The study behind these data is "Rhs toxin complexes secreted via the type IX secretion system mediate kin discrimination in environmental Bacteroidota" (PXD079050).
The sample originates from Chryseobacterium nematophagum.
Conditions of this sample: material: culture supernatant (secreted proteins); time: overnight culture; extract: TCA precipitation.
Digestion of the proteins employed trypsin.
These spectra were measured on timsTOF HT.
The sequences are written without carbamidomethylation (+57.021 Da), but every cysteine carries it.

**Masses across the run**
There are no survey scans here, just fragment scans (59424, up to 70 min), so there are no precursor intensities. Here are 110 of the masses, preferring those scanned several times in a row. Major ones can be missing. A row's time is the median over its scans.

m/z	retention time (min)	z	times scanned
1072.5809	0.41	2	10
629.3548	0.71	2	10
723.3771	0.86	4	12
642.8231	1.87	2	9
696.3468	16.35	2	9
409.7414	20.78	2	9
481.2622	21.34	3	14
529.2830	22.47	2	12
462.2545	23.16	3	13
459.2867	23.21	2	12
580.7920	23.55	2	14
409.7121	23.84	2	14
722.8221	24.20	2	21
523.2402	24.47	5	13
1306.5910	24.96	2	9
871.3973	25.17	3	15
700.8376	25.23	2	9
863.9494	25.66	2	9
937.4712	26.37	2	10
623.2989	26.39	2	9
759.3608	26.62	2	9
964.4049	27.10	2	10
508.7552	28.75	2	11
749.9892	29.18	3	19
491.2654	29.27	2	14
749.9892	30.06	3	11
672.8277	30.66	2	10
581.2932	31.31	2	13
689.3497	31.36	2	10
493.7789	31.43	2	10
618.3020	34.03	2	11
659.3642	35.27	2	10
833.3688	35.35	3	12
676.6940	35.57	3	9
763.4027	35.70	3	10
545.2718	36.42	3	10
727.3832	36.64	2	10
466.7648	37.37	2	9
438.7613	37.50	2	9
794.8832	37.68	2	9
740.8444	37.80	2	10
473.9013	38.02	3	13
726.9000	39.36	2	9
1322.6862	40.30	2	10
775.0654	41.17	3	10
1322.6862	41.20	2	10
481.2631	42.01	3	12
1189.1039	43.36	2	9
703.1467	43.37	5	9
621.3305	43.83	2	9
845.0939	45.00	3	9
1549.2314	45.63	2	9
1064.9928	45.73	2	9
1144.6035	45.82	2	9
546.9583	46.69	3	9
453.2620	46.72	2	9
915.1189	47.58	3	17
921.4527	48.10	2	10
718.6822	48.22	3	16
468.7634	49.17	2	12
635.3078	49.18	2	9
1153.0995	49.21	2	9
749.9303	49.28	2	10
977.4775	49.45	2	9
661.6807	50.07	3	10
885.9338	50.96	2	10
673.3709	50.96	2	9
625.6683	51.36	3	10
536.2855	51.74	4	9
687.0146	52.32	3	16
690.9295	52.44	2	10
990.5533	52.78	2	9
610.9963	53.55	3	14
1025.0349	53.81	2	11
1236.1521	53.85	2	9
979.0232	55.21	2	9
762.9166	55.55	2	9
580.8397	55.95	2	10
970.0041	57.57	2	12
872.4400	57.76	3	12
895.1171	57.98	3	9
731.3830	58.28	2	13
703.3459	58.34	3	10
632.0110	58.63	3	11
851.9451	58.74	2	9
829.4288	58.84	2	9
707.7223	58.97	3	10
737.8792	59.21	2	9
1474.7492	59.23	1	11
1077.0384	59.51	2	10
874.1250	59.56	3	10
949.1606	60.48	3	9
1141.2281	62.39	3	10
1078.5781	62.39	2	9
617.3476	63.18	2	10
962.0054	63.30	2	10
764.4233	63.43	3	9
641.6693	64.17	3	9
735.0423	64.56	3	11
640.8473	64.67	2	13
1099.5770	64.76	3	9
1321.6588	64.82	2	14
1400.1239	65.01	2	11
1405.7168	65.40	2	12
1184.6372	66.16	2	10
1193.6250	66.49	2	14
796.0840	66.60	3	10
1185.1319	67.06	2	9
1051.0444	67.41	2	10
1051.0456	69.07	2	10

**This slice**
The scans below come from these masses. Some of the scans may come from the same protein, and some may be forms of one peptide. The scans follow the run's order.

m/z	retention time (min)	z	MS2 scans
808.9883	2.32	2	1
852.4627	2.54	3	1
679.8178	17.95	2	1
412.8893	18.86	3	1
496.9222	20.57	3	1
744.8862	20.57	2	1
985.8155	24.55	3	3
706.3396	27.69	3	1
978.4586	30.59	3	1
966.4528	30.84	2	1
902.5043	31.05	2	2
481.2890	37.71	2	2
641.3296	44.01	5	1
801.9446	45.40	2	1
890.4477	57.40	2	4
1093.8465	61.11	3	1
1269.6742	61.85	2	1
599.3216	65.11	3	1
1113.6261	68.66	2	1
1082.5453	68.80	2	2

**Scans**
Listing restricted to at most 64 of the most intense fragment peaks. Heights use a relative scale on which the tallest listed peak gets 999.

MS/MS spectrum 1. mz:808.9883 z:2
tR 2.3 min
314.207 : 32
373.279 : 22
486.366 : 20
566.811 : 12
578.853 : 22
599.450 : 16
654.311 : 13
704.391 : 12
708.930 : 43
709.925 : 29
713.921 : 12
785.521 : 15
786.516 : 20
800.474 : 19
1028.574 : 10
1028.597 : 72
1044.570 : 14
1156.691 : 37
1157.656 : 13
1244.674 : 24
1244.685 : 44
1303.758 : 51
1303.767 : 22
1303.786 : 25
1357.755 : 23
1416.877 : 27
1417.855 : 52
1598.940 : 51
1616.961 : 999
Top hit: SIIFKDQGEILLLK
Assignment confidence: very strong
Protein: Translation initiation factor IF-3 (infC, A0A3M7LF13)
Peak assignments:
314.207 : 32 = b3
373.279 : 22 = y3
486.366 : 20 = y4
566.811 : 12 = ?
578.853 : 22 = y10++
599.450 : 16 = y5
654.311 : 13 = ?
704.391 : 12 = b6
708.930 : 43 = y12++
709.925 : 29 = ?
713.921 : 12 = ?
785.521 : 15 = y7
786.516 : 20 = ?
800.474 : 19 = precursor-NH3++
1028.574 : 10 = ?
1028.597 : 72 = y9
1044.570 : 14 = ?
1156.691 : 37 = y10
1157.656 : 13 = ?
1244.674 : 24 = ?
1244.685 : 44 = b11
1303.758 : 51 = y11
1303.767 : 22 = ?
1303.786 : 25 = ?
1357.755 : 23 = b12
1416.877 : 27 = ?
1417.855 : 52 = ?
1598.940 : 51 = ?
1616.961 : 999 = precursor

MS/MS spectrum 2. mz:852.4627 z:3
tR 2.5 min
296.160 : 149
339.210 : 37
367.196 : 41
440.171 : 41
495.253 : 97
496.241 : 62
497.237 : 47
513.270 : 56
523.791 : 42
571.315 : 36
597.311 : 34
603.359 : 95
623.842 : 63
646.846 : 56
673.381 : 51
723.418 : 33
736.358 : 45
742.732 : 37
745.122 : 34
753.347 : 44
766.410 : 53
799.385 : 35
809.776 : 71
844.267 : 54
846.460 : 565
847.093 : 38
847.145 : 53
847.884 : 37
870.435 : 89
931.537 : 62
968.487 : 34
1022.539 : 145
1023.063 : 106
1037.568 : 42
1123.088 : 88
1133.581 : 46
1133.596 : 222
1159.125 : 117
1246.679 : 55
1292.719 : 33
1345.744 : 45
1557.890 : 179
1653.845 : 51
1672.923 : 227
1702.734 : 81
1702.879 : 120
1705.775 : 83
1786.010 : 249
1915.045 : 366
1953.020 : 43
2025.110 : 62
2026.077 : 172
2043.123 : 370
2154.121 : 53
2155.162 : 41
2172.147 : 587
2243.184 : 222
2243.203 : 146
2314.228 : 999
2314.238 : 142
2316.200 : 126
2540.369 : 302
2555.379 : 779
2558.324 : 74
Top hit: QIAAEQELDLVVISDKAEPFIAR
Assignment confidence: very strong
Protein: Translation initiation factor IF-3 (infC, A0A3M7LF13)
Peak assignments:
296.160 : 149 = b3-NH3
339.210 : 37 = ?
367.196 : 41 = b4-NH3
440.171 : 41 = ?
495.253 : 97 = b5-H2O
496.241 : 62 = b5-NH3
497.237 : 47 = ?
513.270 : 56 = b5
523.791 : 42 = y9++
571.315 : 36 = ?
597.311 : 34 = ?
603.359 : 95 = y5
623.842 : 63 = y11++
646.846 : 56 = ?
673.381 : 51 = y12++
723.418 : 33 = ?
736.358 : 45 = ?
742.732 : 37 = ?
745.122 : 34 = ?
753.347 : 44 = b7-NH3
766.410 : 53 = ?
799.385 : 35 = ?
809.776 : 71 = y22+++
844.267 : 54 = ?
846.460 : 565 = precursor-H2O+++
847.093 : 38 = ?
847.145 : 53 = ?
847.884 : 37 = ?
870.435 : 89 = ?
931.537 : 62 = y8
968.487 : 34 = b18-NH3++
1022.539 : 145 = ?
1023.063 : 106 = ?
1037.568 : 42 = ?
1123.088 : 88 = ?
1133.581 : 46 = ?
1133.596 : 222 = y10
1159.125 : 117 = ?
1246.679 : 55 = y11
1292.719 : 33 = ?
1345.744 : 45 = y12
1557.890 : 179 = y14
1653.845 : 51 = ?
1672.923 : 227 = y15
1702.734 : 81 = ?
1702.879 : 120 = ?
1705.775 : 83 = ?
1786.010 : 249 = y16
1915.045 : 366 = y17
1953.020 : 43 = b18
2025.110 : 62 = y18-H2O
2026.077 : 172 = y18-NH3
2043.123 : 370 = y18
2154.121 : 53 = y19-H2O
2155.162 : 41 = y19-NH3
2172.147 : 587 = y19
2243.184 : 222 = y20
2243.203 : 146 = ?
2314.228 : 999 = y21
2314.238 : 142 = ?
2316.200 : 126 = ?
2540.369 : 302 = ?
2555.379 : 779 = precursor
2558.324 : 74 = ?

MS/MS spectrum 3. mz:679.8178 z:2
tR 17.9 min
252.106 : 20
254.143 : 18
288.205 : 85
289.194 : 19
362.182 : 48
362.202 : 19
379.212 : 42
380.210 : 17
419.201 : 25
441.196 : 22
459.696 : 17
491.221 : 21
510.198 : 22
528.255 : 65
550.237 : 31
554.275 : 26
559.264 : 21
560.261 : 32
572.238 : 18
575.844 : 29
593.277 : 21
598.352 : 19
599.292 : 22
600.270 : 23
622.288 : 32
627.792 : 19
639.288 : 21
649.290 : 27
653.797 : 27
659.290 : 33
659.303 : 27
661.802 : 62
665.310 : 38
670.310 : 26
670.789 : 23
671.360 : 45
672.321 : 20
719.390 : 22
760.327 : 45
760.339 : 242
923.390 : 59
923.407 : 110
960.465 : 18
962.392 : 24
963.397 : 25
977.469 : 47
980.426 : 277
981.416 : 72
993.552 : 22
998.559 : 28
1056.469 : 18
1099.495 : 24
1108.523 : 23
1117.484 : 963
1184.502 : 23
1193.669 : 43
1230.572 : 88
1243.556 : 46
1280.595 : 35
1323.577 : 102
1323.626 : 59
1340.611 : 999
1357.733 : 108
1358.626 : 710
Top hit: QLHGYTMHSER
Assignment confidence: very strong
Protein: aldehyde dehydrogenase (NAD(+)) (D1631_10625, A0A3M7TFJ5)
Peak assignments:
252.106 : 20 = ?
254.143 : 18 = ?
288.205 : 85 = ?
289.194 : 19 = ?
362.182 : 48 = b3-NH3
362.202 : 19 = ?
379.212 : 42 = b3
380.210 : 17 = ?
419.201 : 25 = b4-NH3
441.196 : 22 = ?
459.696 : 17 = ?
491.221 : 21 = ?
510.198 : 22 = ?
528.255 : 65 = y4
550.237 : 31 = y9-H2O++
554.275 : 26 = ?
559.264 : 21 = ?
560.261 : 32 = ?
572.238 : 18 = ?
575.844 : 29 = ?
593.277 : 21 = ?
598.352 : 19 = ?
599.292 : 22 = b5
600.270 : 23 = ?
622.288 : 32 = ?
627.792 : 19 = ?
639.288 : 21 = ?
649.290 : 27 = ?
653.797 : 27 = ?
659.290 : 33 = y5
659.303 : 27 = ?
661.802 : 62 = ?
665.310 : 38 = ?
670.310 : 26 = ?
670.789 : 23 = ?
671.360 : 45 = ?
672.321 : 20 = ?
719.390 : 22 = ?
760.327 : 45 = ?
760.339 : 242 = y6
923.390 : 59 = ?
923.407 : 110 = y7
960.465 : 18 = ?
962.392 : 24 = ?
963.397 : 25 = y8-NH3
977.469 : 47 = ?
980.426 : 277 = y8
981.416 : 72 = ?
993.552 : 22 = ?
998.559 : 28 = ?
1056.469 : 18 = ?
1099.495 : 24 = y9-H2O
1108.523 : 23 = ?
1117.484 : 963 = y9
1184.502 : 23 = b10
1193.669 : 43 = ?
1230.572 : 88 = y10
1243.556 : 46 = ?
1280.595 : 35 = ?
1323.577 : 102 = ?
1323.626 : 59 = ?
1340.611 : 999 = ?
1357.733 : 108 = ?
1358.626 : 710 = precursor

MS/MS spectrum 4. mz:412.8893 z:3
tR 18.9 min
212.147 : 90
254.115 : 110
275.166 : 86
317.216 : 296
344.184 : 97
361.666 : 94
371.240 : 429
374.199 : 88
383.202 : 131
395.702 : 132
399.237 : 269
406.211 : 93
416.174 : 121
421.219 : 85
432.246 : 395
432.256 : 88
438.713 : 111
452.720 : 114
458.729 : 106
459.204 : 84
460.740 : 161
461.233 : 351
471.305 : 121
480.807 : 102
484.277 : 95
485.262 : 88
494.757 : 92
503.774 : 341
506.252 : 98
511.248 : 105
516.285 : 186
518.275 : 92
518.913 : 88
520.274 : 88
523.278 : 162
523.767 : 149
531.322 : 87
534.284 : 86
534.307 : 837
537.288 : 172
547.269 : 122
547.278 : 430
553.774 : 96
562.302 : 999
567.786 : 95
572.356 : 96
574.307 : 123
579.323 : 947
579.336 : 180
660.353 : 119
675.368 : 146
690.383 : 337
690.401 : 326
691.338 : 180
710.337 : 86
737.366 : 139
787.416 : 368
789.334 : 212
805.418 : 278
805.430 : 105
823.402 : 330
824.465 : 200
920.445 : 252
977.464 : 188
Top hit: LREYKDDLGK
Assignment confidence: very strong
Protein: aldehyde dehydrogenase (NAD(+)) (D1631_10625, A0A3M7TFJ5)
Peak assignments:
212.147 : 90 = ?
254.115 : 110 = ?
275.166 : 86 = ?
317.216 : 296 = y3
344.184 : 97 = ?
361.666 : 94 = ?
371.240 : 429 = a3
374.199 : 88 = ?
383.202 : 131 = ?
395.702 : 132 = ?
399.237 : 269 = b3
406.211 : 93 = ?
416.174 : 121 = ?
421.219 : 85 = ?
432.246 : 395 = y4
432.256 : 88 = ?
438.713 : 111 = ?
452.720 : 114 = ?
458.729 : 106 = ?
459.204 : 84 = ?
460.740 : 161 = ?
461.233 : 351 = ?
471.305 : 121 = ?
480.807 : 102 = ?
484.277 : 95 = ?
485.262 : 88 = ?
494.757 : 92 = ?
503.774 : 341 = ?
506.252 : 98 = ?
511.248 : 105 = ?
516.285 : 186 = ?
518.275 : 92 = ?
518.913 : 88 = ?
520.274 : 88 = ?
523.278 : 162 = ?
523.767 : 149 = ?
531.322 : 87 = ?
534.284 : 86 = ?
534.307 : 837 = a4
537.288 : 172 = ?
547.269 : 122 = y5
547.278 : 430 = ?
553.774 : 96 = y9-NH3++
562.302 : 999 = b4
567.786 : 95 = ?
572.356 : 96 = ?
574.307 : 123 = ?
579.323 : 947 = ?
579.336 : 180 = ?
660.353 : 119 = ?
675.368 : 146 = y6
690.383 : 337 = ?
690.401 : 326 = b5
691.338 : 180 = ?
710.337 : 86 = ?
737.366 : 139 = ?
787.416 : 368 = b6-H2O
789.334 : 212 = ?
805.418 : 278 = b6
805.430 : 105 = ?
823.402 : 330 = ?
824.465 : 200 = ?
920.445 : 252 = b7
977.464 : 188 = ?

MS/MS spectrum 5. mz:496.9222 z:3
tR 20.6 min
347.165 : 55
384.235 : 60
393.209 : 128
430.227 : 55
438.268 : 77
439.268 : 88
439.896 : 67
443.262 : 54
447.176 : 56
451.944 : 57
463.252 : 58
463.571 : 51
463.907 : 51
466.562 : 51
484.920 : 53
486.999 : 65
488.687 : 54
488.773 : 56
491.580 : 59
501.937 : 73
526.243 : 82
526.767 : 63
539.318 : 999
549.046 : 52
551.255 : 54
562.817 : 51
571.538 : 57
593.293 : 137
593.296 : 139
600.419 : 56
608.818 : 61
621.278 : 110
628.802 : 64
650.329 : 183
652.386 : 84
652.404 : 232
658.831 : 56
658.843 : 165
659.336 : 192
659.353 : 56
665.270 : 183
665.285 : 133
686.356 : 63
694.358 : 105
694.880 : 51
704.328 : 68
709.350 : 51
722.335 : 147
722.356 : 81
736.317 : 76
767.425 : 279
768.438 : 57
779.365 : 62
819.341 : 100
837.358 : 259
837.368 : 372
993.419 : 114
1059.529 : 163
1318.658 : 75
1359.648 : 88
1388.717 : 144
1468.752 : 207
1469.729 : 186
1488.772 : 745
Top hit: TAKEYEDITYKK
Assignment confidence: very strong
Protein: 1,4-dihydroxy-2-naphthoyl-CoA synthase (menB, A0A3M7L7V9)
Peak assignments:
347.165 : 55 = ?
384.235 : 60 = ?
393.209 : 128 = internal TYK
430.227 : 55 = b4
438.268 : 77 = y3
439.268 : 88 = ?
439.896 : 67 = ?
443.262 : 54 = ?
447.176 : 56 = ?
451.944 : 57 = ?
463.252 : 58 = ?
463.571 : 51 = ?
463.907 : 51 = ?
466.562 : 51 = ?
484.920 : 53 = ?
486.999 : 65 = ?
488.687 : 54 = ?
488.773 : 56 = ?
491.580 : 59 = ?
501.937 : 73 = ?
526.243 : 82 = b9++
526.767 : 63 = ?
539.318 : 999 = y4
549.046 : 52 = ?
551.255 : 54 = ?
562.817 : 51 = ?
571.538 : 57 = ?
593.293 : 137 = b5
593.296 : 139 = ?
600.419 : 56 = ?
608.818 : 61 = ?
621.278 : 110 = ?
628.802 : 64 = ?
650.329 : 183 = y10-NH3++
652.386 : 84 = ?
652.404 : 232 = y5
658.831 : 56 = ?
658.843 : 165 = y10++
659.336 : 192 = ?
659.353 : 56 = ?
665.270 : 183 = ?
665.285 : 133 = ?
686.356 : 63 = ?
694.358 : 105 = y11++
694.880 : 51 = ?
704.328 : 68 = b6-H2O
709.350 : 51 = ?
722.335 : 147 = b6
722.356 : 81 = ?
736.317 : 76 = ?
767.425 : 279 = y6
768.438 : 57 = ?
779.365 : 62 = ?
819.341 : 100 = b7-H2O
837.358 : 259 = b7
837.368 : 372 = ?
993.419 : 114 = ?
1059.529 : 163 = y8
1318.658 : 75 = ?
1359.648 : 88 = ?
1388.717 : 144 = ?
1468.752 : 207 = ?
1469.729 : 186 = ?
1488.772 : 745 = ?

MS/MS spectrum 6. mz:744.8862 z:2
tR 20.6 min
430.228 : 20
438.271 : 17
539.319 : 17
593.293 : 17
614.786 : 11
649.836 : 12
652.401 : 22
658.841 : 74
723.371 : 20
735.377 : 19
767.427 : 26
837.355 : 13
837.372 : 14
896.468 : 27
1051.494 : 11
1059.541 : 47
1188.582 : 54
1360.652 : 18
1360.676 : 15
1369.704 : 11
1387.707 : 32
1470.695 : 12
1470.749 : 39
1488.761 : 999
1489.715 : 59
The same neutral mass as scan 5, in a different charge state and at about the same time. Recurring here: that scan's b5, b7, y3, y4, y5, y6, y8 and y10++.
Top hit: TAKEYEDITYKK
Assignment confidence: very strong
Protein: 1,4-dihydroxy-2-naphthoyl-CoA synthase (menB, A0A3M7L7V9)
Peak assignments:
430.228 : 20 = b4
438.271 : 17 = y3
539.319 : 17 = y4
593.293 : 17 = b5
614.786 : 11 = ?
649.836 : 12 = y10-H2O++
652.401 : 22 = y5
658.841 : 74 = y10++
723.371 : 20 = ?
735.377 : 19 = ?
767.427 : 26 = y6
837.355 : 13 = b7
837.372 : 14 = ?
896.468 : 27 = y7
1051.494 : 11 = b9
1059.541 : 47 = y8
1188.582 : 54 = y9
1360.652 : 18 = ?
1360.676 : 15 = ?
1369.704 : 11 = y11-H2O
1387.707 : 32 = y11
1470.695 : 12 = ?
1470.749 : 39 = ?
1488.761 : 999 = precursor
1489.715 : 59 = ?

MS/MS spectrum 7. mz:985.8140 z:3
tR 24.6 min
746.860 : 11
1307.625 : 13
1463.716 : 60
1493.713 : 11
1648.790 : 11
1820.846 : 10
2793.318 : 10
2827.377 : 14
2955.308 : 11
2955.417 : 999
Top hit: DADLDM[Oxidation]SIIGAVFGAVGTAGQRCTTTRR
Assignment confidence: weak
Protein: aldehyde dehydrogenase (NAD(+)) (D1631_10625, A0A3M7TFJ5), if the peptide is right
Peak assignments:
746.860 : 11 = ?
1307.625 : 13 = ?
1463.716 : 60 = ?
1493.713 : 11 = ?
1648.790 : 11 = b17
1820.846 : 10 = b19
2793.318 : 10 = ?
2827.377 : 14 = ?
2955.308 : 11 = ?
2955.417 : 999 = ?

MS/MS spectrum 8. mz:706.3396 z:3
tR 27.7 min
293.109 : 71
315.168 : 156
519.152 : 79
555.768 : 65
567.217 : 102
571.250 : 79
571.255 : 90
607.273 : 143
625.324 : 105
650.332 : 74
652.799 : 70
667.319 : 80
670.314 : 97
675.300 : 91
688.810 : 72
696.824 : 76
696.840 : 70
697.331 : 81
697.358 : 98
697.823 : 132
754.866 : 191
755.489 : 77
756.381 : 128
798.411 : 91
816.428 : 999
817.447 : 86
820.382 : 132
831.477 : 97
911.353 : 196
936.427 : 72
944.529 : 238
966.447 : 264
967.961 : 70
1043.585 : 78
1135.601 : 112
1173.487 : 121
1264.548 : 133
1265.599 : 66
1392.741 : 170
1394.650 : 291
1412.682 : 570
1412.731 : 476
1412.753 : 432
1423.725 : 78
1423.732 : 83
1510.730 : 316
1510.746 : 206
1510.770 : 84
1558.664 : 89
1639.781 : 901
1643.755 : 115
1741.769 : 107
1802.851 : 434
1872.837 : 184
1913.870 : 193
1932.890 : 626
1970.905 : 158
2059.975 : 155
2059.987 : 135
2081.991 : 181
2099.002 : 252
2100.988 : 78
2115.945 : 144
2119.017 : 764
Top hit: GKEYESGCYVKPCIAEVK
Assignment confidence: very strong
Protein: aldehyde dehydrogenase (NAD(+)) (D1631_10625, A0A3M7TFJ5)
Peak assignments:
293.109 : 71 = ?
315.168 : 156 = b3
519.152 : 79 = ?
555.768 : 65 = ?
567.217 : 102 = ?
571.250 : 79 = ?
571.255 : 90 = internal PCIAE
607.273 : 143 = b5
625.324 : 105 = ?
650.332 : 74 = ?
652.799 : 70 = ?
667.319 : 80 = ?
670.314 : 97 = ?
675.300 : 91 = ?
688.810 : 72 = ?
696.824 : 76 = ?
696.840 : 70 = ?
697.331 : 81 = ?
697.358 : 98 = ?
697.823 : 132 = ?
754.866 : 191 = ?
755.489 : 77 = ?
756.381 : 128 = ?
798.411 : 91 = y7-H2O
816.428 : 999 = y7
817.447 : 86 = ?
820.382 : 132 = y14++
831.477 : 97 = ?
911.353 : 196 = b8
936.427 : 72 = b16++
944.529 : 238 = y8
966.447 : 264 = y16++
967.961 : 70 = ?
1043.585 : 78 = y9
1135.601 : 112 = ?
1173.487 : 121 = b10
1264.548 : 133 = ?
1265.599 : 66 = ?
1392.741 : 170 = ?
1394.650 : 291 = ?
1412.682 : 570 = ?
1412.731 : 476 = ?
1412.753 : 432 = ?
1423.725 : 78 = y12
1423.732 : 83 = ?
1510.730 : 316 = ?
1510.746 : 206 = y13
1510.770 : 84 = ?
1558.664 : 89 = b13
1639.781 : 901 = y14
1643.755 : 115 = ?
1741.769 : 107 = ?
1802.851 : 434 = y15
1872.837 : 184 = ?
1913.870 : 193 = y16-H2O
1932.890 : 626 = ?
1970.905 : 158 = b17
2059.975 : 155 = ?
2059.987 : 135 = y17
2081.991 : 181 = ?
2099.002 : 252 = ?
2100.988 : 78 = ?
2115.945 : 144 = ?
2119.017 : 764 = ?

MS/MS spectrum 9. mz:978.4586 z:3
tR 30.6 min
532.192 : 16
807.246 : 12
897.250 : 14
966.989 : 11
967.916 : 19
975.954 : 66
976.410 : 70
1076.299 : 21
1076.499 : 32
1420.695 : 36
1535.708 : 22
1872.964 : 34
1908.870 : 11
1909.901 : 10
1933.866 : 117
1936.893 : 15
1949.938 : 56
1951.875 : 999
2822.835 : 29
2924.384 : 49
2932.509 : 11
Top hit: no confident match

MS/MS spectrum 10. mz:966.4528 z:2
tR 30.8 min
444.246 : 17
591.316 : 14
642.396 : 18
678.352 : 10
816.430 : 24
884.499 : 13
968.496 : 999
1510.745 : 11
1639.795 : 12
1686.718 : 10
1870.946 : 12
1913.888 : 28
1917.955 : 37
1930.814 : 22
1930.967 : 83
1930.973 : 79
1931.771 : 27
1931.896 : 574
Against scan 8, this peptide measures about 185.11 Da lighter. Shared peaks include scan 8's y7, y13 and y14.
Top hit: EYESGCYVKPCIAEVK
Assignment confidence: strong
Protein: aldehyde dehydrogenase (NAD(+)) (D1631_10625, A0A3M7TFJ5)
Peak assignments:
444.246 : 17 = ?
591.316 : 14 = ?
642.396 : 18 = ?
678.352 : 10 = ?
816.430 : 24 = y7
884.499 : 13 = ?
968.496 : 999 = ?
1510.745 : 11 = y13
1639.795 : 12 = y14
1686.718 : 10 = b14
1870.946 : 12 = ?
1913.888 : 28 = ?
1917.955 : 37 = ?
1930.814 : 22 = ?
1930.967 : 83 = ?
1930.973 : 79 = ?
1931.771 : 27 = ?
1931.896 : 574 = precursor

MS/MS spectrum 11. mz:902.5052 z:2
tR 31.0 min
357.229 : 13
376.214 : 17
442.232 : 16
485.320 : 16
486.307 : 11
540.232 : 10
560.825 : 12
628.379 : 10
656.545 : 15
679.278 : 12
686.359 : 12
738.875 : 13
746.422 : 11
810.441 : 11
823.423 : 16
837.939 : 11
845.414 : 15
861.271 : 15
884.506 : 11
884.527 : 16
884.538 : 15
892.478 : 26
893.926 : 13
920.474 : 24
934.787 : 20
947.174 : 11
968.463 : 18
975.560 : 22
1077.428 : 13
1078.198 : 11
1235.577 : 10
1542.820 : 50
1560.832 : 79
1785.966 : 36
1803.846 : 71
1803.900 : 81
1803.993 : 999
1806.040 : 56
Top hit: LAQELEHVGKVDQLPK
Assignment confidence: strong
Protein: Translation initiation factor IF-3 (infC, A0A3M7LF13)
Peak assignments:
357.229 : 13 = ?
376.214 : 17 = ?
442.232 : 16 = b4
485.320 : 16 = ?
486.307 : 11 = ?
540.232 : 10 = ?
560.825 : 12 = y10++
628.379 : 10 = ?
656.545 : 15 = ?
679.278 : 12 = ?
686.359 : 12 = ?
738.875 : 13 = ?
746.422 : 11 = y13++
810.441 : 11 = y14++
823.423 : 16 = ?
837.939 : 11 = ?
845.414 : 15 = ?
861.271 : 15 = ?
884.506 : 11 = ?
884.527 : 16 = y8
884.538 : 15 = ?
892.478 : 26 = ?
893.926 : 13 = ?
920.474 : 24 = b8
934.787 : 20 = ?
947.174 : 11 = ?
968.463 : 18 = ?
975.560 : 22 = ?
1077.428 : 13 = ?
1078.198 : 11 = ?
1235.577 : 10 = ?
1542.820 : 50 = b14-H2O
1560.832 : 79 = b14
1785.966 : 36 = ?
1803.846 : 71 = ?
1803.900 : 81 = ?
1803.993 : 999 = precursor
1806.040 : 56 = ?

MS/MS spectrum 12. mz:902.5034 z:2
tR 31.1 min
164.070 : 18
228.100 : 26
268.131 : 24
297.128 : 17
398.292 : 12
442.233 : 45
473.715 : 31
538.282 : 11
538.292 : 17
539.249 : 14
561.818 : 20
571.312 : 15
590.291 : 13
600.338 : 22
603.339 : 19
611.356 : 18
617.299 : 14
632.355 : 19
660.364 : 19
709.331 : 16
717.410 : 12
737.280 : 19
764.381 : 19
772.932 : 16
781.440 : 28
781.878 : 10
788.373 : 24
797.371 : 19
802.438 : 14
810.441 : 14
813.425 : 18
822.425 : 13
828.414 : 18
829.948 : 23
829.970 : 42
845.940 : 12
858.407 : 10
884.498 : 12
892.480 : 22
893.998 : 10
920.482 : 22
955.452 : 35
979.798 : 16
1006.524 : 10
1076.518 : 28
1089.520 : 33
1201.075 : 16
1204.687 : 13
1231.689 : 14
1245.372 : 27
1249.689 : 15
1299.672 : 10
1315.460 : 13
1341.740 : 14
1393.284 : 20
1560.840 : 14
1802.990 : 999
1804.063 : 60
The same precursor as scan 11 and at about the same time. Recurring here: scan 11's b4, b8, b14 and y14++.
Top hit: LAQELEHVGKVDQLPK
Assignment confidence: strong
Protein: Translation initiation factor IF-3 (infC, A0A3M7LF13)
Peak assignments:
164.070 : 18 = ?
228.100 : 26 = ?
268.131 : 24 = ?
297.128 : 17 = ?
398.292 : 12 = ?
442.233 : 45 = b4
473.715 : 31 = ?
538.282 : 11 = ?
538.292 : 17 = b5-NH3
539.249 : 14 = ?
561.818 : 20 = ?
571.312 : 15 = ?
590.291 : 13 = ?
600.338 : 22 = y5
603.339 : 19 = ?
611.356 : 18 = ?
617.299 : 14 = ?
632.355 : 19 = ?
660.364 : 19 = b12++
709.331 : 16 = ?
717.410 : 12 = ?
737.280 : 19 = ?
764.381 : 19 = ?
772.932 : 16 = ?
781.440 : 28 = ?
781.878 : 10 = ?
788.373 : 24 = ?
797.371 : 19 = ?
802.438 : 14 = ?
810.441 : 14 = y14++
813.425 : 18 = ?
822.425 : 13 = ?
828.414 : 18 = ?
829.948 : 23 = ?
829.970 : 42 = ?
845.940 : 12 = ?
858.407 : 10 = ?
884.498 : 12 = ?
892.480 : 22 = ?
893.998 : 10 = precursor-NH3++
920.482 : 22 = b8
955.452 : 35 = ?
979.798 : 16 = ?
1006.524 : 10 = ?
1076.518 : 28 = ?
1089.520 : 33 = ?
1201.075 : 16 = ?
1204.687 : 13 = b11
1231.689 : 14 = y11-H2O
1245.372 : 27 = ?
1249.689 : 15 = y11
1299.672 : 10 = ?
1315.460 : 13 = ?
1341.740 : 14 = ?
1393.284 : 20 = ?
1560.840 : 14 = b14
1802.990 : 999 = ?
1804.063 : 60 = ?

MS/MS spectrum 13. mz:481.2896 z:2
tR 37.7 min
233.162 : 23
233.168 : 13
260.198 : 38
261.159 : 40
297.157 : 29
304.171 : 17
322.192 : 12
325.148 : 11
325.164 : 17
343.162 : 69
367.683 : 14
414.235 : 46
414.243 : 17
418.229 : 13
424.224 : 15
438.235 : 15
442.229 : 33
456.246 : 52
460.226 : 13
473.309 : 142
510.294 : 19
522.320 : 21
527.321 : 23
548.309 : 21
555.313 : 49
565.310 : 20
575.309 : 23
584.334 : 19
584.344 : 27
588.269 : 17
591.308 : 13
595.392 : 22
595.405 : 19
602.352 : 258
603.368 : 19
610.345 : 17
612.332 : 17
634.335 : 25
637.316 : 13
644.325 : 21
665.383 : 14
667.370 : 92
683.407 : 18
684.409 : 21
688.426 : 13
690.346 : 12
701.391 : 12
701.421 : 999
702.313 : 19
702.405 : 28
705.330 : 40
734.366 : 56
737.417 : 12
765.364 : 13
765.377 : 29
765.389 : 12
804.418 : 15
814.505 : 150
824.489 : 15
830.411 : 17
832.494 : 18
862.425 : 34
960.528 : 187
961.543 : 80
Top hit: FIVEGGVLK
Assignment confidence: very strong
Protein: aldehyde dehydrogenase (NAD(+)) (D1631_10625, A0A3M7TFJ5)
Peak assignments:
233.162 : 23 = ?
233.168 : 13 = ?
260.198 : 38 = y2
261.159 : 40 = b2
297.157 : 29 = ?
304.171 : 17 = ?
322.192 : 12 = ?
325.148 : 11 = ?
325.164 : 17 = ?
343.162 : 69 = internal VEGG
367.683 : 14 = ?
414.235 : 46 = ?
414.243 : 17 = ?
418.229 : 13 = ?
424.224 : 15 = ?
438.235 : 15 = ?
442.229 : 33 = ?
456.246 : 52 = ?
460.226 : 13 = ?
473.309 : 142 = y5
510.294 : 19 = ?
522.320 : 21 = ?
527.321 : 23 = ?
548.309 : 21 = ?
555.313 : 49 = ?
565.310 : 20 = ?
575.309 : 23 = ?
584.334 : 19 = ?
584.344 : 27 = y6-H2O
588.269 : 17 = ?
591.308 : 13 = ?
595.392 : 22 = ?
595.405 : 19 = ?
602.352 : 258 = y6
603.368 : 19 = ?
610.345 : 17 = ?
612.332 : 17 = ?
634.335 : 25 = ?
637.316 : 13 = ?
644.325 : 21 = ?
665.383 : 14 = ?
667.370 : 92 = ?
683.407 : 18 = y7-H2O
684.409 : 21 = ?
688.426 : 13 = ?
690.346 : 12 = ?
701.391 : 12 = ?
701.421 : 999 = y7
702.313 : 19 = ?
702.405 : 28 = ?
705.330 : 40 = ?
734.366 : 56 = ?
737.417 : 12 = ?
765.364 : 13 = ?
765.377 : 29 = ?
765.389 : 12 = ?
804.418 : 15 = ?
814.505 : 150 = y8
824.489 : 15 = ?
830.411 : 17 = ?
832.494 : 18 = ?
862.425 : 34 = ?
960.528 : 187 = ?
961.543 : 80 = ?

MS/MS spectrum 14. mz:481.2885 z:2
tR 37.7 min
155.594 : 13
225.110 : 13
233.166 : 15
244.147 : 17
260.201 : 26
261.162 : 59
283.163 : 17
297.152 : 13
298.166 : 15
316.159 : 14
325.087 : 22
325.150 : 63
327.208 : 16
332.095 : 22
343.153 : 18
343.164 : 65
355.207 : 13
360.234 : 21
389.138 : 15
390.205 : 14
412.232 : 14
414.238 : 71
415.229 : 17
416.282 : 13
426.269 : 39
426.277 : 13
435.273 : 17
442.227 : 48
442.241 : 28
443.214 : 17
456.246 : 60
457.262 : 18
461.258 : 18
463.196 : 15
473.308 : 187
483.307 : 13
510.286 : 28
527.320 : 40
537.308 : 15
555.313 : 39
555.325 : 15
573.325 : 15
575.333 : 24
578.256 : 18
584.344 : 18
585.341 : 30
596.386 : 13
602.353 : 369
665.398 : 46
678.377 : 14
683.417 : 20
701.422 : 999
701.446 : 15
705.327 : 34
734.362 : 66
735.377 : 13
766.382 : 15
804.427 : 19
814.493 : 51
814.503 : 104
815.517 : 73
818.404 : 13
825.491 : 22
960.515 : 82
Same precursor as scan 13 and at about the same time. Recurring here: scan 13's b2, y2, y5, y6, y7 and y8.
Top hit: FIVEGGVLK
Assignment confidence: very strong
Protein: aldehyde dehydrogenase (NAD(+)) (D1631_10625, A0A3M7TFJ5)
Peak assignments:
155.594 : 13 = ?
225.110 : 13 = ?
233.166 : 15 = a2
244.147 : 17 = ?
260.201 : 26 = y2
261.162 : 59 = b2
283.163 : 17 = ?
297.152 : 13 = ?
298.166 : 15 = ?
316.159 : 14 = ?
325.087 : 22 = ?
325.150 : 63 = ?
327.208 : 16 = ?
332.095 : 22 = ?
343.153 : 18 = ?
343.164 : 65 = internal VEGG
355.207 : 13 = ?
360.234 : 21 = b3
389.138 : 15 = ?
390.205 : 14 = ?
412.232 : 14 = ?
414.238 : 71 = ?
415.229 : 17 = ?
416.282 : 13 = y4
426.269 : 39 = ?
426.277 : 13 = ?
435.273 : 17 = ?
442.227 : 48 = ?
442.241 : 28 = ?
443.214 : 17 = ?
456.246 : 60 = ?
457.262 : 18 = ?
461.258 : 18 = ?
463.196 : 15 = ?
473.308 : 187 = y5
483.307 : 13 = ?
510.286 : 28 = ?
527.320 : 40 = ?
537.308 : 15 = ?
555.313 : 39 = ?
555.325 : 15 = ?
573.325 : 15 = ?
575.333 : 24 = ?
578.256 : 18 = ?
584.344 : 18 = y6-H2O
585.341 : 30 = ?
596.386 : 13 = ?
602.353 : 369 = y6
665.398 : 46 = ?
678.377 : 14 = ?
683.417 : 20 = y7-H2O
701.422 : 999 = y7
701.446 : 15 = ?
705.327 : 34 = ?
734.362 : 66 = ?
735.377 : 13 = ?
766.382 : 15 = ?
804.427 : 19 = ?
814.493 : 51 = ?
814.503 : 104 = y8
815.517 : 73 = ?
818.404 : 13 = ?
825.491 : 22 = ?
960.515 : 82 = ?

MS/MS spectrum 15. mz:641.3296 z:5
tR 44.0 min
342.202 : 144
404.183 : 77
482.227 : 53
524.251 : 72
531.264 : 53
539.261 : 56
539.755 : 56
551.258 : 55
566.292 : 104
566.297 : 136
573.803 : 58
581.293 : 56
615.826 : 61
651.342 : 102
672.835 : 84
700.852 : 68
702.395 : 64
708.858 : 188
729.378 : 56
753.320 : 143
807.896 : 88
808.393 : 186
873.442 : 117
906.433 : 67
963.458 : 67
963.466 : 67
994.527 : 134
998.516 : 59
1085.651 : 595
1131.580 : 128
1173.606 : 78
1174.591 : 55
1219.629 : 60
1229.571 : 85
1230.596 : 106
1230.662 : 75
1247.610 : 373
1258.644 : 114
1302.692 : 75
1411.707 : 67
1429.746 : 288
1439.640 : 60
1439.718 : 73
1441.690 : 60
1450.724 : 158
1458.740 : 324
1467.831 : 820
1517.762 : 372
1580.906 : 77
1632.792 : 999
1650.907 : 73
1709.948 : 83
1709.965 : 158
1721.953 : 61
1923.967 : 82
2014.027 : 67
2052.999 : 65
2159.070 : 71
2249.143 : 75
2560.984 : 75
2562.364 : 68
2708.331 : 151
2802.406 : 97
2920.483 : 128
Top hit: IGNPLDETNHVGPLIDTDAVHQYEEAVKK
Assignment confidence: strong
Protein: aldehyde dehydrogenase (NAD(+)) (D1631_10625, A0A3M7TFJ5)
Peak assignments:
342.202 : 144 = internal LID
404.183 : 77 = ?
482.227 : 53 = ?
524.251 : 72 = ?
531.264 : 53 = ?
539.261 : 56 = ?
539.755 : 56 = ?
551.258 : 55 = ?
566.292 : 104 = y9++
566.297 : 136 = ?
573.803 : 58 = ?
581.293 : 56 = ?
615.826 : 61 = y10++
651.342 : 102 = y11++
672.835 : 84 = b13++
700.852 : 68 = ?
702.395 : 64 = ?
708.858 : 188 = y12++
729.378 : 56 = b14++
753.320 : 143 = ?
807.896 : 88 = y14-H2O++
808.393 : 186 = y14-NH3++
873.442 : 117 = y15++
906.433 : 67 = ?
963.458 : 67 = ?
963.466 : 67 = ?
994.527 : 134 = y8
998.516 : 59 = y18-NH3++
1085.651 : 595 = ?
1131.580 : 128 = y9
1173.606 : 78 = y21-NH3++
1174.591 : 55 = ?
1219.629 : 60 = ?
1229.571 : 85 = b12-H2O
1230.596 : 106 = b12-NH3
1230.662 : 75 = y10
1247.610 : 373 = b12
1258.644 : 114 = ?
1302.692 : 75 = ?
1411.707 : 67 = ?
1429.746 : 288 = ?
1439.640 : 60 = ?
1439.718 : 73 = b14-H2O
1441.690 : 60 = ?
1450.724 : 158 = y26-H2O++
1458.740 : 324 = ?
1467.831 : 820 = ?
1517.762 : 372 = y13
1580.906 : 77 = ?
1632.792 : 999 = y14
1650.907 : 73 = ?
1709.948 : 83 = ?
1709.965 : 158 = ?
1721.953 : 61 = ?
1923.967 : 82 = ?
2014.027 : 67 = ?
2052.999 : 65 = ?
2159.070 : 71 = ?
2249.143 : 75 = y20
2560.984 : 75 = ?
2562.364 : 68 = ?
2708.331 : 151 = y24
2802.406 : 97 = ?
2920.483 : 128 = ?

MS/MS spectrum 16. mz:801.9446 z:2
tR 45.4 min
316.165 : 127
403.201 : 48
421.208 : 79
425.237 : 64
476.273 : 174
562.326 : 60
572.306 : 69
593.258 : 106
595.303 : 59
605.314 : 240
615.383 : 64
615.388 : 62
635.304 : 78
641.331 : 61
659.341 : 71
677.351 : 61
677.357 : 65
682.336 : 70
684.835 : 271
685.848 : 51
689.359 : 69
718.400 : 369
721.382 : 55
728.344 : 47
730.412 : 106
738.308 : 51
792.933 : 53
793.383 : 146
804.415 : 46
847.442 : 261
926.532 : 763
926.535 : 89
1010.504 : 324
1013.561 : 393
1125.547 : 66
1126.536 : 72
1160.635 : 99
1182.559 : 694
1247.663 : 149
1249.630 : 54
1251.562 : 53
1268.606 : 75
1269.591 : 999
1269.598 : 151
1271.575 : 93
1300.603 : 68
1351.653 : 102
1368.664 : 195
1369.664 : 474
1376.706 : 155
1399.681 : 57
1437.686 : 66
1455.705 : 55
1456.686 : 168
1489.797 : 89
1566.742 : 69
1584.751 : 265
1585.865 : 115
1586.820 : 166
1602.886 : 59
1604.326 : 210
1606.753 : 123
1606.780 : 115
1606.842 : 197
Top hit: IIESFSPVDGNLIAK
Assignment confidence: very strong
Protein: aldehyde dehydrogenase (NAD(+)) (D1631_10625, A0A3M7TFJ5)
Peak assignments:
316.165 : 127 = ?
403.201 : 48 = ?
421.208 : 79 = ?
425.237 : 64 = b4-H2O
476.273 : 174 = ?
562.326 : 60 = ?
572.306 : 69 = b5-H2O
593.258 : 106 = ?
595.303 : 59 = ?
605.314 : 240 = ?
615.383 : 64 = y6
615.388 : 62 = ?
635.304 : 78 = ?
641.331 : 61 = ?
659.341 : 71 = b6-H2O
677.351 : 61 = b6
677.357 : 65 = ?
682.336 : 70 = ?
684.835 : 271 = ?
685.848 : 51 = ?
689.359 : 69 = ?
718.400 : 369 = ?
721.382 : 55 = ?
728.344 : 47 = ?
730.412 : 106 = y7
738.308 : 51 = ?
792.933 : 53 = precursor-H2O++
793.383 : 146 = ?
804.415 : 46 = ?
847.442 : 261 = ?
926.532 : 763 = y9
926.535 : 89 = ?
1010.504 : 324 = ?
1013.561 : 393 = y10
1125.547 : 66 = ?
1126.536 : 72 = ?
1160.635 : 99 = y11
1182.559 : 694 = ?
1247.663 : 149 = y12
1249.630 : 54 = ?
1251.562 : 53 = ?
1268.606 : 75 = ?
1269.591 : 999 = ?
1269.598 : 151 = ?
1271.575 : 93 = ?
1300.603 : 68 = ?
1351.653 : 102 = ?
1368.664 : 195 = ?
1369.664 : 474 = ?
1376.706 : 155 = y13
1399.681 : 57 = ?
1437.686 : 66 = ?
1455.705 : 55 = ?
1456.686 : 168 = ?
1489.797 : 89 = y14
1566.742 : 69 = ?
1584.751 : 265 = ?
1585.865 : 115 = ?
1586.820 : 166 = ?
1602.886 : 59 = ?
1604.326 : 210 = ?
1606.753 : 123 = ?
1606.780 : 115 = ?
1606.842 : 197 = ?

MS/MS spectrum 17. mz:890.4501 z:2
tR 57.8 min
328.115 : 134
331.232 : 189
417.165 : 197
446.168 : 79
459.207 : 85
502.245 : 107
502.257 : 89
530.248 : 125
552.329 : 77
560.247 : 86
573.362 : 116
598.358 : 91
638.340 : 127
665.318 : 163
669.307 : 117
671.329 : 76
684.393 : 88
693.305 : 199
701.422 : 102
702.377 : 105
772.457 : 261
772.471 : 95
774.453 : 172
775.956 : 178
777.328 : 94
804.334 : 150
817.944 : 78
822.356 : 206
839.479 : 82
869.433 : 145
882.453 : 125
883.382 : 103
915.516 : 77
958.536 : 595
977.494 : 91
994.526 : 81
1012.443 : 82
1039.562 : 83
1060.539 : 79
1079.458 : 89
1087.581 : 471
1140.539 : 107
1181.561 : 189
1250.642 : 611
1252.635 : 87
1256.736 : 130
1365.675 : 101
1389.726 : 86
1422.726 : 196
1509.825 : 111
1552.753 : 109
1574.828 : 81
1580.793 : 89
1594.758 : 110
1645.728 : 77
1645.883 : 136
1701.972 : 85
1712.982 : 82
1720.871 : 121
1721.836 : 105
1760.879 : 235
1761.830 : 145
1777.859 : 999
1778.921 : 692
Top hit: LEDTAYEWAQEILAK
Assignment confidence: very strong
Protein: 1,4-dihydroxy-2-naphthoyl-CoA synthase (menB, A0A3M7L7V9)
Peak assignments:
328.115 : 134 = ?
331.232 : 189 = y3
417.165 : 197 = ?
446.168 : 79 = ?
459.207 : 85 = b4
502.245 : 107 = ?
502.257 : 89 = ?
530.248 : 125 = b5
552.329 : 77 = ?
560.247 : 86 = ?
573.362 : 116 = y5
598.358 : 91 = ?
638.340 : 127 = ?
665.318 : 163 = a6
669.307 : 117 = ?
671.329 : 76 = ?
684.393 : 88 = y6-NH3
693.305 : 199 = b6
701.422 : 102 = y6
702.377 : 105 = ?
772.457 : 261 = y7
772.471 : 95 = ?
774.453 : 172 = ?
775.956 : 178 = ?
777.328 : 94 = ?
804.334 : 150 = b7-H2O
817.944 : 78 = ?
822.356 : 206 = b7
839.479 : 82 = ?
869.433 : 145 = ?
882.453 : 125 = ?
883.382 : 103 = ?
915.516 : 77 = ?
958.536 : 595 = y8
977.494 : 91 = ?
994.526 : 81 = ?
1012.443 : 82 = ?
1039.562 : 83 = ?
1060.539 : 79 = ?
1079.458 : 89 = b9
1087.581 : 471 = y9
1140.539 : 107 = ?
1181.561 : 189 = ?
1250.642 : 611 = y10
1252.635 : 87 = ?
1256.736 : 130 = ?
1365.675 : 101 = ?
1389.726 : 86 = ?
1422.726 : 196 = y12
1509.825 : 111 = ?
1552.753 : 109 = ?
1574.828 : 81 = ?
1580.793 : 89 = ?
1594.758 : 110 = ?
1645.728 : 77 = ?
1645.883 : 136 = ?
1701.972 : 85 = ?
1712.982 : 82 = ?
1720.871 : 121 = ?
1721.836 : 105 = ?
1760.879 : 235 = ?
1761.830 : 145 = ?
1777.859 : 999 = ?
1778.921 : 692 = ?

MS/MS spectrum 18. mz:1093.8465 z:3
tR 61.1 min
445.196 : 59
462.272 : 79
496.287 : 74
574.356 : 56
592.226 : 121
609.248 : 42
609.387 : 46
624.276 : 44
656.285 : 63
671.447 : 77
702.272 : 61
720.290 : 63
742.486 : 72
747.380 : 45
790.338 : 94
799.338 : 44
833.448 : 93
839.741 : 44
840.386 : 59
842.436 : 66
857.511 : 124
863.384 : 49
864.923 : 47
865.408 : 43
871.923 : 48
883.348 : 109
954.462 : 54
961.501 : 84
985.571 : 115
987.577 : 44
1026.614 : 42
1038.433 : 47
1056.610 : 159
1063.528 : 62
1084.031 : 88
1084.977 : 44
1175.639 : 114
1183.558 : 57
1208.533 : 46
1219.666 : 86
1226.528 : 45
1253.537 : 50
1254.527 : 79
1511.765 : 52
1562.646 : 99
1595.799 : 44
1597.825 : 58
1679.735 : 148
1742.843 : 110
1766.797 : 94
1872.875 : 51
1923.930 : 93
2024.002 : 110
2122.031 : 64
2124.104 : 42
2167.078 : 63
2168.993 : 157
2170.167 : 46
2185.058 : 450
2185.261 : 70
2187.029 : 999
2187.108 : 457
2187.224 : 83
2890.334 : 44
Top hit: no peptide assigned
Some peaks fit a peptide that may have been co-isolated: SDLEM[Oxidation]QYETLQEELMALK/2 at m/z 1094.01, with b4 445.196, y4 462.272, b5 592.226, b6 720.290, y7 833.448, b7 883.348, y8 961.501, y10 1175.639, b10 1226.528, y13 1595.799, y14 1742.843

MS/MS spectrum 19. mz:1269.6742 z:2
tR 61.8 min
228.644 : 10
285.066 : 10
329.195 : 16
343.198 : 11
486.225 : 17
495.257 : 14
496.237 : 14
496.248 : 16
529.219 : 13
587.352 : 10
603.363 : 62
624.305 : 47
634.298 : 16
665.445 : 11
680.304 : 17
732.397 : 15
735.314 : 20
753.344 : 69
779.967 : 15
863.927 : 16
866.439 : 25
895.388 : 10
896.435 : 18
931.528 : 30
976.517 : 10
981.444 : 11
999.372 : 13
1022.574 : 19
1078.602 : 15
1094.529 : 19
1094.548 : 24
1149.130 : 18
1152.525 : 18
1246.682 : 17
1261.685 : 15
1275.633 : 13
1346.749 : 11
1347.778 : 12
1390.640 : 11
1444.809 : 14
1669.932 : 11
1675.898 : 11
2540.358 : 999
Relative to scan 2, the neutral mass is about 17.03 Da lighter. The peaks in common include scan 2's y5, y8 and y11. Moved by the same mass: scan 2's b5 to 496.237.
Top hit: [Gln->pyro-Glu]-QIAAEQELDLVVISDKAEPFIAR
Assignment confidence: strong
Protein: Translation initiation factor IF-3 (infC, A0A3M7LF13)
Peak assignments:
228.644 : 10 = ?
285.066 : 10 = ?
329.195 : 16 = ?
343.198 : 11 = ?
486.225 : 17 = ?
495.257 : 14 = ?
496.237 : 14 = b5
496.248 : 16 = ?
529.219 : 13 = ?
587.352 : 10 = ?
603.363 : 62 = y5
624.305 : 47 = b6
634.298 : 16 = ?
665.445 : 11 = ?
680.304 : 17 = ?
732.397 : 15 = y6
735.314 : 20 = ?
753.344 : 69 = b7
779.967 : 15 = ?
863.927 : 16 = ?
866.439 : 25 = b8
895.388 : 10 = ?
896.435 : 18 = ?
931.528 : 30 = y8
976.517 : 10 = ?
981.444 : 11 = b9
999.372 : 13 = ?
1022.574 : 19 = ?
1078.602 : 15 = ?
1094.529 : 19 = b10
1094.548 : 24 = ?
1149.130 : 18 = ?
1152.525 : 18 = ?
1246.682 : 17 = y11
1261.685 : 15 = ?
1275.633 : 13 = b12-NH3
1346.749 : 11 = ?
1347.778 : 12 = ?
1390.640 : 11 = ?
1444.809 : 14 = y13
1669.932 : 11 = ?
1675.898 : 11 = ?
2540.358 : 999 = ?

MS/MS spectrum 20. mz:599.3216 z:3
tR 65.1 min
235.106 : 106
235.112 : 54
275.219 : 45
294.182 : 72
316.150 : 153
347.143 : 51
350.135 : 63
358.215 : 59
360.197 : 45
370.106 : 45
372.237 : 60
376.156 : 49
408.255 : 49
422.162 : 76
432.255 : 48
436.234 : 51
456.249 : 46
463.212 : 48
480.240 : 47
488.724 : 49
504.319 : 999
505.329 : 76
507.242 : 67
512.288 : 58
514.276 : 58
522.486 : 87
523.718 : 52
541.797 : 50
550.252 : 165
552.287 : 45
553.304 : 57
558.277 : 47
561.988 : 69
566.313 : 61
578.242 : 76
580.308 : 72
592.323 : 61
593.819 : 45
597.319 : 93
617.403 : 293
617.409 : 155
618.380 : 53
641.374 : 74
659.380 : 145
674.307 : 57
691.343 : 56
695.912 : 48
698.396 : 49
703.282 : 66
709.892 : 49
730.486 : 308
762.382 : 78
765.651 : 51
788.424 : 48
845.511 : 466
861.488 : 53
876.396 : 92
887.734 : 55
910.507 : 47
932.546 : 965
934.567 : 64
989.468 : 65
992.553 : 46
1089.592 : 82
Top hit: unidentified

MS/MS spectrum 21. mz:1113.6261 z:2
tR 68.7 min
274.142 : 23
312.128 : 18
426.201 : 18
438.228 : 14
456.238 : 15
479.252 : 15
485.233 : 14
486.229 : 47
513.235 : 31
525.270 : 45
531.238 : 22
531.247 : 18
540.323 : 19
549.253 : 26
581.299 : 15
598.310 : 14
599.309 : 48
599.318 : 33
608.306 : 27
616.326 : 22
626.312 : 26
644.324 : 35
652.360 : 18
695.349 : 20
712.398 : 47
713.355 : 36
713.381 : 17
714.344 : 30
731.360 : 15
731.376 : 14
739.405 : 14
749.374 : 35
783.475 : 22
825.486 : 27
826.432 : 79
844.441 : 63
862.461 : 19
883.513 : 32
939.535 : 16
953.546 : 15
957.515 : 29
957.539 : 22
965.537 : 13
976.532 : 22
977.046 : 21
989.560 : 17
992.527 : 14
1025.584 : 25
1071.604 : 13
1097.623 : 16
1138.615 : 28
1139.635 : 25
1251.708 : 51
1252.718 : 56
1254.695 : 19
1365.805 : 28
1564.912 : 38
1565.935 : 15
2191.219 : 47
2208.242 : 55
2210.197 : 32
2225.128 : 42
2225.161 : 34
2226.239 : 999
Top hit: SSVSTSISLLLNAQLIIDHSK
Assignment confidence: very strong
Protein: Transcriptional regulator (D1632_10575, A0A3M7LB83)
Peak assignments:
274.142 : 23 = b3
312.128 : 18 = ?
426.201 : 18 = ?
438.228 : 14 = ?
456.238 : 15 = ?
479.252 : 15 = ?
485.233 : 14 = ?
486.229 : 47 = y4
513.235 : 31 = ?
525.270 : 45 = ?
531.238 : 22 = b6-H2O
531.247 : 18 = ?
540.323 : 19 = ?
549.253 : 26 = b6
581.299 : 15 = y5-H2O
598.310 : 14 = ?
599.309 : 48 = ?
599.318 : 33 = y5
608.306 : 27 = ?
616.326 : 22 = ?
626.312 : 26 = ?
644.324 : 35 = b7-H2O
652.360 : 18 = ?
695.349 : 20 = ?
712.398 : 47 = y6
713.355 : 36 = ?
713.381 : 17 = ?
714.344 : 30 = ?
731.360 : 15 = b8-H2O
731.376 : 14 = ?
739.405 : 14 = ?
749.374 : 35 = b8
783.475 : 22 = ?
825.486 : 27 = y7
826.432 : 79 = ?
844.441 : 63 = b9-H2O
862.461 : 19 = b9
883.513 : 32 = ?
939.535 : 16 = ?
953.546 : 15 = y8
957.515 : 29 = b10-H2O
957.539 : 22 = ?
965.537 : 13 = ?
976.532 : 22 = ?
977.046 : 21 = y18++
989.560 : 17 = ?
992.527 : 14 = ?
1025.584 : 25 = ?
1071.604 : 13 = ?
1097.623 : 16 = ?
1138.615 : 28 = y10
1139.635 : 25 = ?
1251.708 : 51 = y11
1252.718 : 56 = y11 iso1
1254.695 : 19 = ?
1365.805 : 28 = ?
1564.912 : 38 = y14
1565.935 : 15 = ?
2191.219 : 47 = ?
2208.242 : 55 = ?
2210.197 : 32 = ?
2225.128 : 42 = ?
2225.161 : 34 = ?
2226.239 : 999 = precursor

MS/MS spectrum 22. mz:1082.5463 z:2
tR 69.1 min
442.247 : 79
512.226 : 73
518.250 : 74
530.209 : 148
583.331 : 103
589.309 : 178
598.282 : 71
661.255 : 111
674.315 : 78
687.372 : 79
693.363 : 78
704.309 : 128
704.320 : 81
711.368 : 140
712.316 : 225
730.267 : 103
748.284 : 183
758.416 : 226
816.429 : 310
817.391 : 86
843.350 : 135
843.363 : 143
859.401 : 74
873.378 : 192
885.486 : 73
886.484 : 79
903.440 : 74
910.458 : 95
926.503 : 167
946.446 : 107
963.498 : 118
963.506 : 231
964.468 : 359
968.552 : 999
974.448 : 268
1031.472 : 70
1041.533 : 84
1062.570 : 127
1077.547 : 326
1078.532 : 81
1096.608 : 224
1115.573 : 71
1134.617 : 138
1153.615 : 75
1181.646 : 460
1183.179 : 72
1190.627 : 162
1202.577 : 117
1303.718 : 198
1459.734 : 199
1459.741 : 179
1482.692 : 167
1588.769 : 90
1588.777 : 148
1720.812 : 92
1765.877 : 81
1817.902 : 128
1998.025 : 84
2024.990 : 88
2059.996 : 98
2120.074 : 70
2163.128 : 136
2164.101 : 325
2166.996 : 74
Top hit: DADLDMSIIGAVFGAVGTAGQR
Assignment confidence: strong
Protein: aldehyde dehydrogenase (NAD(+)) (D1631_10625, A0A3M7TFJ5)
Peak assignments:
442.247 : 79 = ?
512.226 : 73 = ?
518.250 : 74 = ?
530.209 : 148 = b5
583.331 : 103 = ?
589.309 : 178 = y6
598.282 : 71 = ?
661.255 : 111 = b6
674.315 : 78 = ?
687.372 : 79 = ?
693.363 : 78 = ?
704.309 : 128 = ?
704.320 : 81 = ?
711.368 : 140 = ?
712.316 : 225 = ?
730.267 : 103 = b7-H2O
748.284 : 183 = b7
758.416 : 226 = ?
816.429 : 310 = y9
817.391 : 86 = ?
843.350 : 135 = b8-H2O
843.363 : 143 = ?
859.401 : 74 = ?
873.378 : 192 = ?
885.486 : 73 = ?
886.484 : 79 = ?
903.440 : 74 = ?
910.458 : 95 = ?
926.503 : 167 = ?
946.446 : 107 = ?
963.498 : 118 = y10
963.506 : 231 = ?
964.468 : 359 = ?
968.552 : 999 = ?
974.448 : 268 = b9
1031.472 : 70 = b10
1041.533 : 84 = ?
1062.570 : 127 = y11
1077.547 : 326 = ?
1078.532 : 81 = ?
1096.608 : 224 = ?
1115.573 : 71 = ?
1134.617 : 138 = ?
1153.615 : 75 = ?
1181.646 : 460 = ?
1183.179 : 72 = ?
1190.627 : 162 = y13
1202.577 : 117 = ?
1303.718 : 198 = y14
1459.734 : 199 = ?
1459.741 : 179 = ?
1482.692 : 167 = ?
1588.769 : 90 = ?
1588.777 : 148 = ?
1720.812 : 92 = ?
1765.877 : 81 = ?
1817.902 : 128 = ?
1998.025 : 84 = ?
2024.990 : 88 = ?
2059.996 : 98 = ?
2120.074 : 70 = ?
2163.128 : 136 = ?
2164.101 : 325 = ?
2166.996 : 74 = ?

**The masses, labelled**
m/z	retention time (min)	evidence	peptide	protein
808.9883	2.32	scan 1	SIIFKDQGEILLLK	infC
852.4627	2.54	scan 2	QIAAEQELDLVVISDKAEPFIAR	infC
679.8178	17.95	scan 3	QLHGYTMHSER	aldehyde dehydrogenase (NAD(+)) (A0A3M7TFJ5)
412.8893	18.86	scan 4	LREYKDDLGK	aldehyde dehydrogenase (NAD(+)) (A0A3M7TFJ5)
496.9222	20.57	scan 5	TAKEYEDITYKK	menB
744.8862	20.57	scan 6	TAKEYEDITYKK	menB
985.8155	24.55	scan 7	DADLDM[Oxidation]SIIGAVFGAVGTAGQRCTTTRR (uncertain)	aldehyde dehydrogenase (NAD(+)) (A0A3M7TFJ5), if the peptide is right
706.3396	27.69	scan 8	GKEYESGCYVKPCIAEVK	aldehyde dehydrogenase (NAD(+)) (A0A3M7TFJ5)
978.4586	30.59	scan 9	unassigned	-
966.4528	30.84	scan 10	EYESGCYVKPCIAEVK	aldehyde dehydrogenase (NAD(+)) (A0A3M7TFJ5)
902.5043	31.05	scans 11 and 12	LAQELEHVGKVDQLPK	infC
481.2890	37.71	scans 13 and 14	FIVEGGVLK	aldehyde dehydrogenase (NAD(+)) (A0A3M7TFJ5)
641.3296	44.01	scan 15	IGNPLDETNHVGPLIDTDAVHQYEEAVKK	aldehyde dehydrogenase (NAD(+)) (A0A3M7TFJ5)
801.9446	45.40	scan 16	IIESFSPVDGNLIAK	aldehyde dehydrogenase (NAD(+)) (A0A3M7TFJ5)
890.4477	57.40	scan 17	LEDTAYEWAQEILAK	menB
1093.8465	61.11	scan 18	unassigned	-
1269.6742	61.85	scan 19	[Gln->pyro-Glu]-QIAAEQELDLVVISDKAEPFIAR	infC
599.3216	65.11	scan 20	unassigned	-
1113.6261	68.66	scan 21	SSVSTSISLLLNAQLIIDHSK	Transcriptional regulator (A0A3M7LB83)
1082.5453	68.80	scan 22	DADLDMSIIGAVFGAVGTAGQR	aldehyde dehydrogenase (NAD(+)) (A0A3M7TFJ5)

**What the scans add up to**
- Scans 1, 2, 11, 12 and 19: 3 peptides of Translation initiation factor IF-3 (infC, A0A3M7LF13). These scans cover residues 50-72 and 140-169 of its 186 residues.
- Scans 3, 4, 8, 10, 13, 14, 15, 16 and 22: 8 peptides of aldehyde dehydrogenase (NAD(+)) (D1631_10625, A0A3M7TFJ5). These scans cover residues 38-52, 94-103, 136-146, 281-302, 332-360 and 368-394 of its 516 residues. Scan 7 may belong here too.
- Scans 5, 6 and 17: 2 peptides of 1,4-dihydroxy-2-naphthoyl-CoA synthase (menB, A0A3M7L7V9). These scans cover residues 6-17 and 203-217 of its 278 residues.